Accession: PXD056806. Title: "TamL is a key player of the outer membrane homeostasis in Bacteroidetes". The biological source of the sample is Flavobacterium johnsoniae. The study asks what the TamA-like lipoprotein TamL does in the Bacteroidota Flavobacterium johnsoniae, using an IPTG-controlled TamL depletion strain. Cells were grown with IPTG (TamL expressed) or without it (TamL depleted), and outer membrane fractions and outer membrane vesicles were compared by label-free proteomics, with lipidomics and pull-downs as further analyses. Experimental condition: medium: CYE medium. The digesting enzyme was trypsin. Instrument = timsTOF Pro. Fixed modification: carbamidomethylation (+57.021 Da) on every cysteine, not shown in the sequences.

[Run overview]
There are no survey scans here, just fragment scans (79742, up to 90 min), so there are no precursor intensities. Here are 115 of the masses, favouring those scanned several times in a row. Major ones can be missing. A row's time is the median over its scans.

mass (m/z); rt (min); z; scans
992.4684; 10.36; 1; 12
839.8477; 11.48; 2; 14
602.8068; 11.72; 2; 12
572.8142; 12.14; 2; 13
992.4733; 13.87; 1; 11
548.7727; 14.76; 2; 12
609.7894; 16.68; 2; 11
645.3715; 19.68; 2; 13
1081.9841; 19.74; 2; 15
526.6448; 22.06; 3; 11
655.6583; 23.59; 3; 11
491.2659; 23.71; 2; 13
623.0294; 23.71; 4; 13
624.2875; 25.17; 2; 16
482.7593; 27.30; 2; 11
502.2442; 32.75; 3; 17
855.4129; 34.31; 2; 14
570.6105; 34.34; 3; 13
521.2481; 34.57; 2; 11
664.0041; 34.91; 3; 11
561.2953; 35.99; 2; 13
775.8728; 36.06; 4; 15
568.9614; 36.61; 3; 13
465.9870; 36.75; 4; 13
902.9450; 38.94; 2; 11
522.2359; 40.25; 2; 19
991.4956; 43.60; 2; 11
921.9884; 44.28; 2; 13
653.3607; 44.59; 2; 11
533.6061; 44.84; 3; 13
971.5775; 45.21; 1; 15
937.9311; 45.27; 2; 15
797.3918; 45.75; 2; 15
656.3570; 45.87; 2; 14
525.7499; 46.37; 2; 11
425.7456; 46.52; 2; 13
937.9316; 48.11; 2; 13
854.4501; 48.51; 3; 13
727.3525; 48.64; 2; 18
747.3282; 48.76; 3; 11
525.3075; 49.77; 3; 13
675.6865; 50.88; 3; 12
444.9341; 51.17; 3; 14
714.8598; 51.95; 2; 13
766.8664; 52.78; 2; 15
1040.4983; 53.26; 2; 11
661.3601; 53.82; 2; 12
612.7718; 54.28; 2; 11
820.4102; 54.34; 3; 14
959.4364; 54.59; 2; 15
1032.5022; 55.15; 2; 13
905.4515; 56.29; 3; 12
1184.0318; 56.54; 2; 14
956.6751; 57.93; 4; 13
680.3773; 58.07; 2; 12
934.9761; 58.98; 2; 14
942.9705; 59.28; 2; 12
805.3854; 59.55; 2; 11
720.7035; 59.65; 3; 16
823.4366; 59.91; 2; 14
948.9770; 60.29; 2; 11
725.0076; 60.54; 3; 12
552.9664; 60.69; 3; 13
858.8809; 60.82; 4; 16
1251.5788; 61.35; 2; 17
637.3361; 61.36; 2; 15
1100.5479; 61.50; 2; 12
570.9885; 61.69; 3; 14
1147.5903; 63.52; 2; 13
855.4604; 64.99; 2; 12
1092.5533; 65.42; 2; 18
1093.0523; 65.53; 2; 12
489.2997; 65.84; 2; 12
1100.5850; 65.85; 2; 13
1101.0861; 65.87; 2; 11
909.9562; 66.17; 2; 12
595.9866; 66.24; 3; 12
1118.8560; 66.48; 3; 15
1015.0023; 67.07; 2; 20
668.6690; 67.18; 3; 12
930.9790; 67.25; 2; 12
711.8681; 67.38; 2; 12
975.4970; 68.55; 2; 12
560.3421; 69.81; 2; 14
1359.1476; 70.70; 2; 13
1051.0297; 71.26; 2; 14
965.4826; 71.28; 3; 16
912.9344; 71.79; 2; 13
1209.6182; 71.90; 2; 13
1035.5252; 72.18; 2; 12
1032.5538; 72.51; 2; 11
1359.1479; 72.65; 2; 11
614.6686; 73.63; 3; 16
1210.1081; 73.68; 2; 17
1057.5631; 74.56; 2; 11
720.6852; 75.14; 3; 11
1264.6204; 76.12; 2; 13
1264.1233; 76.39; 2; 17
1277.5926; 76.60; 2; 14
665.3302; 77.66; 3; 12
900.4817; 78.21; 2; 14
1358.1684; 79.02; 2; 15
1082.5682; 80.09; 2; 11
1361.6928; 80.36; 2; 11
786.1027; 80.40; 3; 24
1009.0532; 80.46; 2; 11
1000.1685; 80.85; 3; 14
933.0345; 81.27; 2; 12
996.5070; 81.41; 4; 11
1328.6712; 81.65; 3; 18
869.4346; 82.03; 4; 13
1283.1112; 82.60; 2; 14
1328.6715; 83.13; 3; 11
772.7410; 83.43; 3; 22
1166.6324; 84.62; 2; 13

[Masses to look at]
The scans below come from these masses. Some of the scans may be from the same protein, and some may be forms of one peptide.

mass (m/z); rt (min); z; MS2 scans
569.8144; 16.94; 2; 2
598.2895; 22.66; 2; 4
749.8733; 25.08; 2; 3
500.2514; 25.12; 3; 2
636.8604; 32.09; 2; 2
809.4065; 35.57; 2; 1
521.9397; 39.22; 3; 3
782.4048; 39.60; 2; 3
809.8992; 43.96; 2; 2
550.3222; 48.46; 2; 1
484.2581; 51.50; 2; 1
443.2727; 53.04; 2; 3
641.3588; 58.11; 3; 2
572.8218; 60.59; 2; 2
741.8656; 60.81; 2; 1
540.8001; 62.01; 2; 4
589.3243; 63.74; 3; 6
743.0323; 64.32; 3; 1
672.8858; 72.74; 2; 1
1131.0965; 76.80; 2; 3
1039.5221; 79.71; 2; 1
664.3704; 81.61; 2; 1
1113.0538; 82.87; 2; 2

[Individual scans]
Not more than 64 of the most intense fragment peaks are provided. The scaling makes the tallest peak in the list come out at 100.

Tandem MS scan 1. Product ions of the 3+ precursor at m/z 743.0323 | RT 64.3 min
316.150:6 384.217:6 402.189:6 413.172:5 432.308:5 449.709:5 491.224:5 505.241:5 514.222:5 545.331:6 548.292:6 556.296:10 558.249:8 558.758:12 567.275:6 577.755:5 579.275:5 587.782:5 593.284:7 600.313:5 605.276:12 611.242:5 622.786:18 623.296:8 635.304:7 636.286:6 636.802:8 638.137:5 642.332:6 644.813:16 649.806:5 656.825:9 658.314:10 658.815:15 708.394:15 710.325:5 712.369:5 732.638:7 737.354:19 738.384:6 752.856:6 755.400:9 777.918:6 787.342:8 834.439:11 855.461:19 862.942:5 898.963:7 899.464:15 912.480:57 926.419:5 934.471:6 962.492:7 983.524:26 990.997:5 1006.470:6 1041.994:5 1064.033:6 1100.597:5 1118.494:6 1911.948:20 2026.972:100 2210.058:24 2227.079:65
Assignments: 545.33 -> y5; 708.39 -> y6; 855.46 -> y7; 912.48 -> y8; 983.52 -> y9; 556.30 -> y10++; 656.83 -> y12++; 834.44 -> y15++; 898.96 -> y16++; 1911.95 -> y17; 2026.97 -> y18; 316.15 -> b3; 787.34 -> b7; 558.76 -> b10++; 622.79 -> b11++; 658.31 -> b12++; 712.37 -> y13-NH3++; 413.17 -> b4-H2O; 449.71 -> b8-NH3++; 649.81 -> b12-NH3++; 737.35 -> p-NH3+++; 2227.08 -> p; 658.82 -> b12++ iso1; 899.46 -> y16++ iso1
Candidate: SLDDENLKNSQAGFYDGILK
Match probability: 99%
Alternatives: none in contention

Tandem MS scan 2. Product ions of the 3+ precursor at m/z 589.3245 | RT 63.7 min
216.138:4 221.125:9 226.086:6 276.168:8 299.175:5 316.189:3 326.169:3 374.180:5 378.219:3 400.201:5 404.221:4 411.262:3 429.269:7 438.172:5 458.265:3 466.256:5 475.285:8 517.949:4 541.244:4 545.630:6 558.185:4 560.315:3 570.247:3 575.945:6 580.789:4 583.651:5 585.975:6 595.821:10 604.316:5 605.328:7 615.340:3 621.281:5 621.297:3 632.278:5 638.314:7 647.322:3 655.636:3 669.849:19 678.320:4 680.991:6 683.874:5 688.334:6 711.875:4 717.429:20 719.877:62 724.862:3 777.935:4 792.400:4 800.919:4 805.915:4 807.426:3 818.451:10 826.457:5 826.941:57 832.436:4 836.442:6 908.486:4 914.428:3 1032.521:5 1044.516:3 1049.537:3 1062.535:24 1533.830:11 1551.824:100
Assignments: 475.29 -> y4; 818.45 -> y7; 1062.54 -> y9; 595.82 -> y10++; 719.88 -> y12++; 1551.82 -> y13; 517.95 -> y13+++; 826.94 -> y14++; 429.27 -> b4; 1049.54 -> b9; 458.27 -> y4-NH3; 1044.52 -> y9-H2O; 1533.83 -> y13-H2O; 411.26 -> b4-H2O; 1032.52 -> b9-NH3; 583.65 -> p-NH3+++; 276.17 -> internal FK; 316.19 -> internal TIT
Candidate: ITITFKDETLENTIK
Match probability: 99%
Alternatives: none in contention

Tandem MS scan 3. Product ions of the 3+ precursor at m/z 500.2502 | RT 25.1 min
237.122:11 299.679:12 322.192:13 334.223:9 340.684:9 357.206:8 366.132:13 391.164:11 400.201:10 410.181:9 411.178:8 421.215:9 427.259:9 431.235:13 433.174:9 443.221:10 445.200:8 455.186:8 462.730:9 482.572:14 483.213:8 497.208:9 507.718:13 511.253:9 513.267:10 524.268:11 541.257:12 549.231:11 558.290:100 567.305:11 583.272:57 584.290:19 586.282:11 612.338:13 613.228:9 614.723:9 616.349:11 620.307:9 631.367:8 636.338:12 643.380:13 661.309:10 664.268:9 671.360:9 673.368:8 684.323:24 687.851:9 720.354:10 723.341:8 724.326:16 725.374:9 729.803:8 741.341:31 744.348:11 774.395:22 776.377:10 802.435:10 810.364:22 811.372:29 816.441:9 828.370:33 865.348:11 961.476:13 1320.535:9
Assignments: 583.27 -> y5; 684.32 -> y6; 741.34 -> y7; 828.37 -> y8; 445.20 -> b4; 558.29 -> b5; 671.36 -> b6; 723.34 -> y7-H2O; 724.33 -> y7-NH3; 810.36 -> y8-H2O; 541.26 -> b5-NH3; 643.38 -> a6; 366.13 -> internal YSD
Candidate: SNKDLISGTYSDAK
Match probability: 90%
Alternatives: none in contention

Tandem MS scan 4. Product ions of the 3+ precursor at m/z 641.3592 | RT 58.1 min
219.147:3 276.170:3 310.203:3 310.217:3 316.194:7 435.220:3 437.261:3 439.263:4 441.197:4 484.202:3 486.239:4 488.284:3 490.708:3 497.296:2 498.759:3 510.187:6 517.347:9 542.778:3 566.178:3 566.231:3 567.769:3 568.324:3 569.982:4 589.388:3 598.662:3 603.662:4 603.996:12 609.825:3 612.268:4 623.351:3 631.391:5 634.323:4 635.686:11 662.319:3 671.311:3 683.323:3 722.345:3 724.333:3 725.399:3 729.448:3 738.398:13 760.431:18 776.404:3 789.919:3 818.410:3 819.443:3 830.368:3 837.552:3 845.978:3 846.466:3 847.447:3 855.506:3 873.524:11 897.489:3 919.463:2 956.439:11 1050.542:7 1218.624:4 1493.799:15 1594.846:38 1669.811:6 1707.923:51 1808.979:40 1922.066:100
Compared with scan 2, this peptide measures about 156.10 Da heavier. Shifted by that mass, divided by the ion's charge: scan 2's y4 to 631.39 (y5 here), y9 to 1218.62 (y10 here), y13 to 1707.92 (y14 here), y13+++ to 569.98 (y14+++ here).
Assignments: 517.35 -> y4; 631.39 -> y5; 316.19 -> y5++; 760.43 -> y6; 873.52 -> y7; 437.26 -> y7++; 1218.62 -> y10; 609.83 -> y10++; 1493.80 -> y12; 1594.85 -> y13; 1707.92 -> y14; 569.98 -> y14+++; 1808.98 -> y15; 603.66 -> y15+++; 855.51 -> y7-H2O; 738.40 -> y12-H2O++; 310.22 -> b3-H2O; 635.69 -> p-NH3+++; 1922.07 -> p; 276.17 -> internal FK
Candidate: ITITFKDETLENTIKR
Match probability: 99%
Alternatives: none in contention

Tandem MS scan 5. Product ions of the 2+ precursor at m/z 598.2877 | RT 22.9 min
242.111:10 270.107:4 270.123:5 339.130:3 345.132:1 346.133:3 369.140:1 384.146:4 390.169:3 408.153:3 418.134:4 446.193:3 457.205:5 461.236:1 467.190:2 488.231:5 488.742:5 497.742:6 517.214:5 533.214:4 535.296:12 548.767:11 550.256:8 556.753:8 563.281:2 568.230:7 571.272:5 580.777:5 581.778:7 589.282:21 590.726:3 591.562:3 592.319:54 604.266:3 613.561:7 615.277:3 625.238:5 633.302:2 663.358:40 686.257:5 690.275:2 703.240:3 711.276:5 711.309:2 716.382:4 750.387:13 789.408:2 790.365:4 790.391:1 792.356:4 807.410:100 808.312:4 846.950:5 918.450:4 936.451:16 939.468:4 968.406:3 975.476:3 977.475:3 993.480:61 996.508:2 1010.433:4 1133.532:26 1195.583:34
Assignments: 535.30 -> y4; 592.32 -> y5; 663.36 -> y6; 750.39 -> y7; 807.41 -> y8; 936.45 -> y9; 993.48 -> y10; 446.19 -> b5; 533.21 -> b6; 604.27 -> b7; 789.41 -> y8-H2O; 790.39 -> y8-NH3; 918.45 -> y9-H2O; 975.48 -> y10-H2O; 488.23 -> y10-H2O++; 242.11 -> b3-H2O; 589.28 -> p-H2O++
Candidate: TTGEGSAGFNVR
Match probability: 99%
Alternatives: none in contention

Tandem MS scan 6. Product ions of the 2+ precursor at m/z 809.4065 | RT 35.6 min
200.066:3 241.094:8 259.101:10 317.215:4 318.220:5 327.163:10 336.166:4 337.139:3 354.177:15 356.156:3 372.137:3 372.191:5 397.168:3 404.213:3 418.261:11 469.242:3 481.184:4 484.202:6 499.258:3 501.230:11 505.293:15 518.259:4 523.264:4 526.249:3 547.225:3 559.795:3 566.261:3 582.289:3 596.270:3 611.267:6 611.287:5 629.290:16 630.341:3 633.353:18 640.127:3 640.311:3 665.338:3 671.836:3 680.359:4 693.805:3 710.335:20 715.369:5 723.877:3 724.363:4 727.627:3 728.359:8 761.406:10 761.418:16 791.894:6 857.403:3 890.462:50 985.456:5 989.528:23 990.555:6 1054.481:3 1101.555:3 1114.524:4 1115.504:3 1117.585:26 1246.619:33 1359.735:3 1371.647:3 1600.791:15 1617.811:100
Assignments: 317.22 -> y3; 418.26 -> y4; 505.29 -> y5; 633.35 -> y6; 761.42 -> y7; 890.46 -> y8; 989.53 -> y9; 1117.59 -> y10; 1246.62 -> y11; 1359.74 -> y12; 680.36 -> y12++; 723.88 -> y13++; 259.10 -> b3; 372.19 -> b4; 501.23 -> b5; 629.29 -> b6; 728.36 -> b7; 857.40 -> b8; 985.46 -> b9; 671.84 -> y12-NH3++; 715.37 -> y13-NH3++; 241.09 -> b3-H2O; 354.18 -> b4-H2O; 484.20 -> b5-NH3; 611.29 -> b6-H2O; 710.34 -> b7-H2O; 1617.81 -> p
Candidate: NGSIEQVEQQSTLGK
Match probability: 99%
Alternatives: none in contention

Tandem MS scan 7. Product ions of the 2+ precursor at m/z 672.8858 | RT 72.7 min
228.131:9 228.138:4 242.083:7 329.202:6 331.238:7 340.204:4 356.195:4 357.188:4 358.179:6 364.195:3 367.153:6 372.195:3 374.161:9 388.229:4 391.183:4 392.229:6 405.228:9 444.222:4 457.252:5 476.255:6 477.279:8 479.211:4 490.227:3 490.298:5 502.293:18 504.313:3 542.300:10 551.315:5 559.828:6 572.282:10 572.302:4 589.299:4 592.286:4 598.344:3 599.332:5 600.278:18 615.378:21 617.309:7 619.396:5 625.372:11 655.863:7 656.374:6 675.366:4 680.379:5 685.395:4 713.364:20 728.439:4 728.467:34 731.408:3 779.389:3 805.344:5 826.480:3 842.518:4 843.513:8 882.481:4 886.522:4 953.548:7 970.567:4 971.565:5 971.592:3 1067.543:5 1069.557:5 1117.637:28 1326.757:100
Assignments: 331.24 -> y3; 502.29 -> y5; 615.38 -> y6; 728.47 -> y7; 842.52 -> y8; 970.57 -> y9; 1117.64 -> y10; 228.14 -> b2; 617.31 -> b5; 598.34 -> y6-NH3; 953.55 -> y9-NH3; 477.28 -> y9-NH3++; 357.19 -> b3-H2O; 358.18 -> b3-NH3; 600.28 -> b5-NH3; 713.36 -> b6-NH3; 882.48 -> b8-H2O; 1067.54 -> b10-H2O; 356.20 -> internal QNL; 971.57 -> y9 iso1
Candidate: QVFQNLIGNALK
Match probability: 99%
Alternatives: none in contention

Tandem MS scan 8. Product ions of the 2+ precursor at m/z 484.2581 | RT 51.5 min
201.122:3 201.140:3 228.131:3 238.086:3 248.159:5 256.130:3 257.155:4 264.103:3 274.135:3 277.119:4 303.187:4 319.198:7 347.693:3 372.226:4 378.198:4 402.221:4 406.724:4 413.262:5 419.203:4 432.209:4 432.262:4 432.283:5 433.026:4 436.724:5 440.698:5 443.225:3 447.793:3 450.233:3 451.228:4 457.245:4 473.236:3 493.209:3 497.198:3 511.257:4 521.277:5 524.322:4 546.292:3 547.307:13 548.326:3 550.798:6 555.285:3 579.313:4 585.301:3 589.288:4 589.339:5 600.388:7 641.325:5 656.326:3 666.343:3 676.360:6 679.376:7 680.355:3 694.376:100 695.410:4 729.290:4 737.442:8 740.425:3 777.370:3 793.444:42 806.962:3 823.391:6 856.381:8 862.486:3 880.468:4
Assignments: 248.16 -> y2; 319.20 -> y3; 432.28 -> y4; 547.31 -> y5; 694.38 -> y6; 347.69 -> y6++; 793.44 -> y7; 880.47 -> y8; 274.14 -> b3; 676.36 -> y6-H2O; 256.13 -> b3-H2O
Candidate: SSVFDIATK
Match probability: 99%
Alternatives: none in contention

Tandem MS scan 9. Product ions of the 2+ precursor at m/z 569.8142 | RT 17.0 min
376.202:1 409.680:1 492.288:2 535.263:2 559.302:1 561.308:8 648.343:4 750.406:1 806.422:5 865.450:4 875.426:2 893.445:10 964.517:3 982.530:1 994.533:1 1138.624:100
Assignments: 982.53 -> y9; 535.26 -> b4; 648.34 -> b5; 806.42 -> b7; 893.45 -> b8; 964.52 -> y9-H2O; 875.43 -> b8-H2O; 865.45 -> a8; 561.31 -> p-NH3++; 1138.62 -> p
Candidate: RNYTITGSVK
Match probability: 99%
Alternatives: none in contention

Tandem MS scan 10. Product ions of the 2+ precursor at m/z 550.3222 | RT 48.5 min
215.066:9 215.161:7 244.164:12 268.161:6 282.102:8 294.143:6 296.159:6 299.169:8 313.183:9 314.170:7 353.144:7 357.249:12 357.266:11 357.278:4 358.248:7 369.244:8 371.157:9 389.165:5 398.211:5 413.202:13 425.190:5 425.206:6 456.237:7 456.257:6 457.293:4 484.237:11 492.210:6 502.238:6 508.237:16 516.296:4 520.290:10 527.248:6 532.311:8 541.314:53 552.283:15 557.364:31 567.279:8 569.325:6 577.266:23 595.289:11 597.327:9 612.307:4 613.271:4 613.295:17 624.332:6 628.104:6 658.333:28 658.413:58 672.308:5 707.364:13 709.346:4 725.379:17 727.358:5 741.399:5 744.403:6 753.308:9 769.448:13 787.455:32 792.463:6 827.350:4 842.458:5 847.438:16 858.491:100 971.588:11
Assignments: 244.16 -> y2; 357.25 -> y3; 557.36 -> y5; 658.41 -> y6; 787.46 -> y7; 858.49 -> y8; 313.18 -> b3; 769.45 -> y7-H2O; 296.16 -> b3-NH3; 425.21 -> b4-NH3; 725.38 -> b7-H2O; 541.31 -> p-H2O++; 314.17 -> internal IAE; 389.17 -> internal AETS
Candidate: QIAETSILPK
Match probability: 99%
Alternatives: none in contention

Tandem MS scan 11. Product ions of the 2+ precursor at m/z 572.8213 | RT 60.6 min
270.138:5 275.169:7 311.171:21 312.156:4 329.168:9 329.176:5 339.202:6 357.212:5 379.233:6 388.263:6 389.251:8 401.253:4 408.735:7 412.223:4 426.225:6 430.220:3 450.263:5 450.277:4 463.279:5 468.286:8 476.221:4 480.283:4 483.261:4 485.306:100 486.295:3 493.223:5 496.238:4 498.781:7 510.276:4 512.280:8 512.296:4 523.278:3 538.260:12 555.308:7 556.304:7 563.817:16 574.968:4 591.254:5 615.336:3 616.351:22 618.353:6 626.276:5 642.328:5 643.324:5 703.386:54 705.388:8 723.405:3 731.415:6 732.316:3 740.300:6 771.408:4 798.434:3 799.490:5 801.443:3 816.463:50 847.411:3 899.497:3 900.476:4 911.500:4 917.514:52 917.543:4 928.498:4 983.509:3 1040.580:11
Assignments: 275.17 -> y2; 388.26 -> y3; 485.31 -> y4; 616.35 -> y5; 703.39 -> y6; 816.46 -> y7; 408.74 -> y7++; 917.51 -> y8; 329.18 -> b3; 468.29 -> y4-NH3; 899.50 -> y8-H2O; 900.48 -> y8-NH3; 450.26 -> y8-H2O++; 311.17 -> b3-H2O; 312.16 -> b3-NH3; 512.28 -> b5-NH3; 642.33 -> b6-H2O; 643.32 -> b6-NH3; 563.82 -> p-H2O++; 339.20 -> internal PIQ
Candidate: NLTLSMPIQK
Match probability: 99%
Alternatives: none in contention

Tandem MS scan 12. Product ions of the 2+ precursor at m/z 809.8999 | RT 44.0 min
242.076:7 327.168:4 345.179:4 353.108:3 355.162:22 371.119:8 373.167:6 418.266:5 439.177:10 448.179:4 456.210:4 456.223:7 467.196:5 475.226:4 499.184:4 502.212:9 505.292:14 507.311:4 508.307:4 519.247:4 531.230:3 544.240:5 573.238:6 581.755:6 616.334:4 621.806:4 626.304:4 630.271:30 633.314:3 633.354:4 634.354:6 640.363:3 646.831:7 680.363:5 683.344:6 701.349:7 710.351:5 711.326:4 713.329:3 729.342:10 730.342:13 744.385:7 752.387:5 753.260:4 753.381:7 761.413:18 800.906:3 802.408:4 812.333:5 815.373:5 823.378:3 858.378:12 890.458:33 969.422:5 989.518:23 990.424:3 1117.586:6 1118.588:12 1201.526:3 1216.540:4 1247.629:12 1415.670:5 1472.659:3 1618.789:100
Against scan 6, this peptide measures about 0.99 Da heavier. Recurring here: that scan's y4, y5, y6, y7, y8, y9, y10 and y12++. Moved by the same mass: scan 6's b4 to 373.17, b5 to 502.21, b6 to 630.27, b7 to 729.34, b8 to 858.38.
Assignments: 418.27 -> y4; 505.29 -> y5; 633.35 -> y6; 761.41 -> y7; 890.46 -> y8; 989.52 -> y9; 1117.59 -> y10; 680.36 -> y12++; 752.39 -> y14++; 373.17 -> b4; 502.21 -> b5; 630.27 -> b6; 729.34 -> b7; 858.38 -> b8; 1201.53 -> b11; 1415.67 -> b13; 1472.66 -> b14; 616.33 -> y6-NH3; 744.39 -> y7-NH3; 242.08 -> b3-H2O; 355.16 -> b4-H2O; 711.33 -> b7-H2O; 969.42 -> b9-NH3; 701.35 -> a7; 800.91 -> p-H2O++; 1618.79 -> p
Candidate: N[Deamidated]GSIEQVEQQSTLGK
Match probability: 99%
Alternatives: none in contention

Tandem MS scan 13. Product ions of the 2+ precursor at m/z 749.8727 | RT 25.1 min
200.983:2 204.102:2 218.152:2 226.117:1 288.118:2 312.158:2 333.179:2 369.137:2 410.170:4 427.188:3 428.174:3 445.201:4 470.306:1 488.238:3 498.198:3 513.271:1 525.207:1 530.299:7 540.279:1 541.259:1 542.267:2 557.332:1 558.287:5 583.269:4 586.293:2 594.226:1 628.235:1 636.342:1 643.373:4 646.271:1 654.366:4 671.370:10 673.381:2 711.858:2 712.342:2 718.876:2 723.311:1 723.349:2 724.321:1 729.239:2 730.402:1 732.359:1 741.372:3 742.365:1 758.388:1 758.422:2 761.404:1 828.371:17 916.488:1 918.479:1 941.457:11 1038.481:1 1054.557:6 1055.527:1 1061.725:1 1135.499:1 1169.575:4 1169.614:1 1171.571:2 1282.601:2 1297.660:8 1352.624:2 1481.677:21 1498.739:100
Same neutral mass as scan 3, at another charge and at about the same time. The peaks in common include that scan's b4, b5, b6, y5 and y8.
Assignments: 218.15 -> y2; 333.18 -> y3; 583.27 -> y5; 828.37 -> y8; 941.46 -> y9; 1054.56 -> y10; 1169.58 -> y11; 1297.66 -> y12; 445.20 -> b4; 558.29 -> b5; 671.37 -> b6; 916.49 -> b9; 540.28 -> b10++; 1352.62 -> b13; 724.32 -> y7-NH3; 427.19 -> b4-H2O; 428.17 -> b4-NH3; 541.26 -> b5-NH3; 643.37 -> a6; 741.37 -> p-NH3++; 1498.74 -> p
Candidate: SNKDLISGTYSDAK
Match probability: 99%
Alternatives: none in contention

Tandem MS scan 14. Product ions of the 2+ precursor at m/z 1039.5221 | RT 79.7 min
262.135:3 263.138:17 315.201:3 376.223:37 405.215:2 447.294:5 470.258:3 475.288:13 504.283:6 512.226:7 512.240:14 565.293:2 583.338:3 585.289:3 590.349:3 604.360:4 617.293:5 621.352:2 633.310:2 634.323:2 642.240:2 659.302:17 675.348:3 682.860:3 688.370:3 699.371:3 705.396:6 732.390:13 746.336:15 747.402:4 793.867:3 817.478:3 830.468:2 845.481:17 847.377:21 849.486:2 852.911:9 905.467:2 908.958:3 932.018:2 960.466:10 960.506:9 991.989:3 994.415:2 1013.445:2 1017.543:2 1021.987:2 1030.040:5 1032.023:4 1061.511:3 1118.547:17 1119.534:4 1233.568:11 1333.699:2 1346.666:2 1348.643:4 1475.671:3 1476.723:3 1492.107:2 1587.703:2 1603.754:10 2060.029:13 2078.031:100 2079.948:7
Assignments: 262.14 -> y2; 512.24 -> y4; 659.30 -> y5; 746.34 -> y6; 847.38 -> y7; 960.47 -> y8; 1061.51 -> y9; 1118.55 -> y10; 1233.57 -> y11; 617.29 -> y11++; 1346.67 -> y12; 1475.67 -> y13; 1603.75 -> y14; 263.14 -> b2; 376.22 -> b3; 475.29 -> b4; 732.39 -> b6; 845.48 -> b7; 960.51 -> b8; 1017.54 -> b9; 793.87 -> y14-NH3++; 447.29 -> a4; 817.48 -> a7; 2078.03 -> p; 470.26 -> internal LVQE; 504.28 -> internal YLVQ
Candidate: VYLVQELDGTLTSFSYDK
Match probability: 99%
Alternatives: none in contention

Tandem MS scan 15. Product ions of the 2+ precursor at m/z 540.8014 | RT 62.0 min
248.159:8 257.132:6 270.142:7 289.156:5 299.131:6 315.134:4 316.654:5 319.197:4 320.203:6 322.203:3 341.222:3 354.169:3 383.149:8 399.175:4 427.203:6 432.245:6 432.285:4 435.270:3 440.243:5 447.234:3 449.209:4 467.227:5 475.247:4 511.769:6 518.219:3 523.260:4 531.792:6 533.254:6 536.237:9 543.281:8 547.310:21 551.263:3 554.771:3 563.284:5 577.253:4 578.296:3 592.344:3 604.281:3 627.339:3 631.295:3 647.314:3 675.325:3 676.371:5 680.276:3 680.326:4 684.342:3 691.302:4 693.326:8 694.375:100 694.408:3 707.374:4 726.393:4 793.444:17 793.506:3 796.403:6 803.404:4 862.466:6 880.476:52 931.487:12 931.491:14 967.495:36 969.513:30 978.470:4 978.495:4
Relative to scan 8, the neutral mass is about 113.09 Da heavier. Shared peaks include that scan's y2, y3, y4, y5, y6, y7 and y8.
Assignments: 248.16 -> y2; 319.20 -> y3; 432.29 -> y4; 547.31 -> y5; 694.38 -> y6; 793.44 -> y7; 880.48 -> y8; 967.50 -> y9; 676.37 -> y6-H2O; 862.47 -> y8-H2O; 475.25 -> y9-H2O++; 270.14 -> b3-H2O; 531.79 -> p-H2O++
Candidate: LSSVFDIATK
Match probability: 99%
Alternatives: none in contention

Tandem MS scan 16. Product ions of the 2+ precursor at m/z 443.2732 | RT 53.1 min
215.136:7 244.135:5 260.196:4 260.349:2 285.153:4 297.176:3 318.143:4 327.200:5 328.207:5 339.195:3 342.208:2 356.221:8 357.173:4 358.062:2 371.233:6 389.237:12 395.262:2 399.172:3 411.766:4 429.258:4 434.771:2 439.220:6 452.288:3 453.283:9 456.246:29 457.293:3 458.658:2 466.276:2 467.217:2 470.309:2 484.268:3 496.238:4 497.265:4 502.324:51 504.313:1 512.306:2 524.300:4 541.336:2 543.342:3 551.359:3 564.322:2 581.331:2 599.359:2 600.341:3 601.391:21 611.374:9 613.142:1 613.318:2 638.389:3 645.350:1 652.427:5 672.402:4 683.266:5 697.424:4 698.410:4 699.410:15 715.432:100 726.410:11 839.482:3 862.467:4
Assignments: 260.20 -> y2; 389.24 -> y3; 502.32 -> y4; 601.39 -> y5; 715.43 -> y6; 285.15 -> b3; 371.23 -> y3-H2O; 697.42 -> y6-H2O; 698.41 -> y6-NH3; 327.20 -> internal INV; 456.25 -> internal NVIE
Candidate: GINVIEIK
Match probability: 99%
Alternatives: none in contention

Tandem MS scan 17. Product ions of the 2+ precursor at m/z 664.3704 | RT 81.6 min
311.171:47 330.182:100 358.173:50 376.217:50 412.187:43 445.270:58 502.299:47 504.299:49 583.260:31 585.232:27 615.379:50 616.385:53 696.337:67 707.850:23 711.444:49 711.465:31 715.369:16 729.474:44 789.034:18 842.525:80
Relative to scan 7, this peptide measures about 17.03 Da lighter. Shared peaks include scan 7's y5, y6 and y8.
Assignments: 445.27 -> y4; 502.30 -> y5; 615.38 -> y6; 842.53 -> y8; 358.17 -> b3; 711.44 -> y7-NH3; 583.26 -> b5-NH3; 696.34 -> b6-NH3; 330.18 -> a3
Candidate: [Gln->pyro-Glu]-QVFQNLIGNALK
Match probability: 90%
Alternatives: none in contention

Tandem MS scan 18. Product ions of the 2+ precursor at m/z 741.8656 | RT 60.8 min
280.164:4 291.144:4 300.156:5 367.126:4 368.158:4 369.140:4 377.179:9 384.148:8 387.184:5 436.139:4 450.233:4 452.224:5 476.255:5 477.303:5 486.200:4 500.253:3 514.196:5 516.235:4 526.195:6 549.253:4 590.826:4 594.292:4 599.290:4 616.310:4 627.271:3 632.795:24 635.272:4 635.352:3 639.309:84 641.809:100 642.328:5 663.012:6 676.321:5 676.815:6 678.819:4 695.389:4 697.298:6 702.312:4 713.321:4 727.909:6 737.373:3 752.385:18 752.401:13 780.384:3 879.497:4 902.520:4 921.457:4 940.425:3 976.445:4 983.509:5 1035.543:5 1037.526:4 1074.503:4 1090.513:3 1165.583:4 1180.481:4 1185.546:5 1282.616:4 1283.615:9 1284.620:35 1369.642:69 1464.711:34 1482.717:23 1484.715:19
Assignments: 377.18 -> y3; 476.26 -> y4; 639.31 -> y5; 752.40 -> y6; 450.23 -> y7++; 1185.55 -> y10; 1282.62 -> y11; 641.81 -> y11++; 1369.64 -> y12; 632.80 -> y11-H2O++; 676.32 -> y12-H2O++; 676.82 -> y12-NH3++; 280.16 -> b3-H2O; 713.32 -> b7-H2O
Candidate: ISPDGNFLYVSDR
Match probability: 99%
Alternatives: none in contention

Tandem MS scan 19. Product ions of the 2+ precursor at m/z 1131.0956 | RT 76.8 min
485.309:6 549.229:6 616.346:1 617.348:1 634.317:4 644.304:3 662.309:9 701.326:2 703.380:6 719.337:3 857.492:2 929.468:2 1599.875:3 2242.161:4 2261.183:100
Relative to scan 11, the neutral mass is about 1116.55 Da heavier. Recurring here: that scan's y4, y5 and y6.
Assignments: 485.31 -> y4; 616.35 -> y5; 703.38 -> y6; 1599.88 -> y15; 549.23 -> b6; 662.31 -> b7; 719.34 -> b8; 929.47 -> b10; 644.30 -> b7-H2O; 701.33 -> b8-H2O; 634.32 -> a7; 2261.18 -> p
Candidate: FSGEGAIGPITSNLTLSMPIQK
Match probability: 90%
Alternatives: none in contention

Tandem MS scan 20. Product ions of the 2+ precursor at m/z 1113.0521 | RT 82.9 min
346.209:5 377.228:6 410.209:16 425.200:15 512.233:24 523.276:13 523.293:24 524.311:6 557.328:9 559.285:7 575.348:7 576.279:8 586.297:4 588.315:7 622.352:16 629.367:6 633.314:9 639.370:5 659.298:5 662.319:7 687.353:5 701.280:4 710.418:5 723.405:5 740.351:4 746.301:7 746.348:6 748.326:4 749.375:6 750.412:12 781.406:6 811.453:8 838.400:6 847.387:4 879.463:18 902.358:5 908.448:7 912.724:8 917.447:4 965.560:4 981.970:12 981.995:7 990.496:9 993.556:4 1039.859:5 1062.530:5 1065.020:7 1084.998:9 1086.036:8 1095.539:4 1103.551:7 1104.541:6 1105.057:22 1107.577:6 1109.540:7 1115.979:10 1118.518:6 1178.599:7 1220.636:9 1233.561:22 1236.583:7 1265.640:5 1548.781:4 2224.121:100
Against scan 14, this peptide measures about 147.06 Da heavier. The peaks in common include scan 14's y4, y5, y6, y7 and y11. Shifted by that mass: scan 14's b2 to 410.21 (b3 here), b3 to 523.29 (b4 here), b4 to 622.35 (b5 here), b6 to 879.46 (b7 here), b8 to 1107.58 (b9 here).
Assignments: 425.20 -> y3; 512.23 -> y4; 659.30 -> y5; 746.35 -> y6; 847.39 -> y7; 1118.52 -> y10; 1233.56 -> y11; 908.45 -> y16++; 410.21 -> b3; 523.29 -> b4; 622.35 -> b5; 750.41 -> b6; 879.46 -> b7; 1107.58 -> b9; 1265.64 -> b11; 1548.78 -> b14-H2O; 1104.54 -> p-NH3++
Candidate: FVYLVQELDGTLTSFSYDK
Match probability: 99%
Alternatives: none in contention

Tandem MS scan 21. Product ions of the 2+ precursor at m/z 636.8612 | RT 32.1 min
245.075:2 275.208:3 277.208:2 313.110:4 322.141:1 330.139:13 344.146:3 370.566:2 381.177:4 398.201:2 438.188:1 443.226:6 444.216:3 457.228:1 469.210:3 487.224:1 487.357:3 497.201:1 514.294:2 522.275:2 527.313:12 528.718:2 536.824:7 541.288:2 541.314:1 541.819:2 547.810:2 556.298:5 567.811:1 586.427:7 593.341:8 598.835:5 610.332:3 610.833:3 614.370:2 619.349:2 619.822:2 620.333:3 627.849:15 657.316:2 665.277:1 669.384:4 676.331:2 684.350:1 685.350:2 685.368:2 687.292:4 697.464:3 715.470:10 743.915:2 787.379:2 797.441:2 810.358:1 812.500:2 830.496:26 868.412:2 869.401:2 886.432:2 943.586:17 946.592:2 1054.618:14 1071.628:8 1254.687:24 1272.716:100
Assignments: 275.21 -> y2; 487.36 -> y4; 586.43 -> y5; 715.47 -> y6; 830.50 -> y7; 943.59 -> y8; 1071.63 -> y9; 593.34 -> y10++; 330.14 -> b3; 443.23 -> b4; 687.29 -> b6; 697.46 -> y6-H2O; 1054.62 -> y9-NH3; 527.31 -> y9-H2O++; 313.11 -> b3-NH3; 868.41 -> b8-NH3; 627.85 -> p-H2O++; 1272.72 -> p; 245.08 -> internal DE; 344.15 -> internal DEV; 457.23 -> internal LDEV
Candidate: SNQLDEVVIKK
Match probability: 99%
Alternatives: none in contention

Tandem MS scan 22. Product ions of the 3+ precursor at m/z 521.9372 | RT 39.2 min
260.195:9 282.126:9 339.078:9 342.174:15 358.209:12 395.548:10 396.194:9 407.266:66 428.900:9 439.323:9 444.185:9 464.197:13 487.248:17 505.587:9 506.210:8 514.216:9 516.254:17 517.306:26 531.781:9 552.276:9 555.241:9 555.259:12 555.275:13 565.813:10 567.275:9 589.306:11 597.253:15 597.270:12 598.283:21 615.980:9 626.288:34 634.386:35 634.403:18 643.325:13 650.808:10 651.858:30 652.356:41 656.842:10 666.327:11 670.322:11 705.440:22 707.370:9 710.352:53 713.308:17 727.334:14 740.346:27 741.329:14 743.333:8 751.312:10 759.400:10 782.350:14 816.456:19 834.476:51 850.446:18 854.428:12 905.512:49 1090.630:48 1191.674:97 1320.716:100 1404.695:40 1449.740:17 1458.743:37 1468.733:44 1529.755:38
Assignments: 260.20 -> y2; 407.27 -> y3; 634.39 -> y5; 705.44 -> y6; 834.48 -> y7; 905.51 -> y8; 517.31 -> y9++; 1090.63 -> y10; 1191.67 -> y11; 1320.72 -> y12; 1449.74 -> y13; 816.46 -> y7-H2O; 651.86 -> y12-H2O++; 652.36 -> y12-NH3++; 713.31 -> b7-NH3; 514.22 -> b10-NH3++; 516.25 -> p-NH3+++; 358.21 -> internal TGKA
Candidate: NEETGKAEANIFIK
Match probability: 99%
Alternatives: none in contention

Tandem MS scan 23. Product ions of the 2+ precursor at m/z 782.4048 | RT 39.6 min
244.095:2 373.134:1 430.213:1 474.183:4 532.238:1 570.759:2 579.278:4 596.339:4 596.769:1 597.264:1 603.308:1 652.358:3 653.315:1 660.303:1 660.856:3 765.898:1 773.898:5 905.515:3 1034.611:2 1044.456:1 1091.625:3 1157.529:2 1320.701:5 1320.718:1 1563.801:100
Assignments: 905.52 -> y8; 596.34 -> y11++; 1320.72 -> y12; 660.86 -> y12++; 244.10 -> b2; 373.13 -> b3; 474.18 -> b4; 1044.46 -> b10; 1157.53 -> b11; 579.28 -> b11++; 652.36 -> y12-NH3++; 570.76 -> b11-NH3++; 773.90 -> p-NH3++; 1563.80 -> p
Candidate: NEETGKAEANIFIK
Match probability: 90%
Alternatives: none in contention

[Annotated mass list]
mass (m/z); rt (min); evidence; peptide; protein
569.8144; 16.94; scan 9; RNYTITGSVK; TonB-dependent receptor, plug (A5FJZ8)
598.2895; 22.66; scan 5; TTGEGSAGFNVR; TonB-dependent receptor, plug (A5FJZ8)
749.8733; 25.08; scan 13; SNKDLISGTYSDAK; TonB-dependent receptor, plug (A5FJZ8)
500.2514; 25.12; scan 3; SNKDLISGTYSDAK; TonB-dependent receptor, plug (A5FJZ8)
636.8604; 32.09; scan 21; SNQLDEVVIKK; TonB-dependent receptor, plug (A5FJZ8)
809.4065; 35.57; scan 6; NGSIEQVEQQSTLGK; 6-phosphogluconolactonase (A5FH49)
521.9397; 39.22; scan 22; NEETGKAEANIFIK; TonB-dependent receptor, plug (A5FJZ8)
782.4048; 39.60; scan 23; NEETGKAEANIFIK; TonB-dependent receptor, plug (A5FJZ8)
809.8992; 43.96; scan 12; N[Deamidated]GSIEQVEQQSTLGK; 6-phosphogluconolactonase (A5FH49)
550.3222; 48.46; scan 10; QIAETSILPK; 6-phosphogluconolactonase (A5FH49)
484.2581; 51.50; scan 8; SSVFDIATK; TonB-dependent receptor, plug (A5FJZ8)
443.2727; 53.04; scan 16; GINVIEIK; TonB-dependent receptor, plug (A5FJZ8)
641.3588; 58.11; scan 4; ITITFKDETLENTIKR; TonB-dependent receptor, plug (A5FJZ8)
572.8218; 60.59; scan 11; NLTLSMPIQK; TonB-dependent receptor, plug (A5FJZ8)
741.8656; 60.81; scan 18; ISPDGNFLYVSDR; 6-phosphogluconolactonase (A5FH49)
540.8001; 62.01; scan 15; LSSVFDIATK; TonB-dependent receptor, plug (A5FJZ8)
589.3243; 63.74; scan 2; ITITFKDETLENTIK; TonB-dependent receptor, plug (A5FJZ8)
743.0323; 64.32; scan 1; SLDDENLKNSQAGFYDGILK; TonB-dependent receptor, plug (A5FJZ8)
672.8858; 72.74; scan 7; QVFQNLIGNALK; histidine kinase (A0A1M5MNC3)
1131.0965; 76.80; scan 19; FSGEGAIGPITSNLTLSMPIQK; TonB-dependent receptor, plug (A5FJZ8)
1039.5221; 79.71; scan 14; VYLVQELDGTLTSFSYDK; 6-phosphogluconolactonase (A5FH49)
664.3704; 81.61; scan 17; [Gln->pyro-Glu]-QVFQNLIGNALK; histidine kinase (A0A1M5MNC3)
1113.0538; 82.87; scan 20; FVYLVQELDGTLTSFSYDK; 6-phosphogluconolactonase (A5FH49)

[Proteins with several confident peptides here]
- Scans 1, 2, 3, 4, 5, 8, 9, 11, 13, 15, 16, 19, 21, 22 and 23: 13 peptides of TonB-dependent receptor, plug (Fjoh_1438, A5FJZ8). These scans cover residues 26-41, 59-72, 164-187, 210-217, 244-254, 299-310, 362-371, 378-399 and 419-438 of its 928 residues.
- Scans 6, 10, 12, 14, 18 and 20: 5 peptides of 6-phosphogluconolactonase (Fjoh_2451, A5FH49). These scans cover residues 228-246, 252-261, 274-286 and 300-314 of its 370 residues.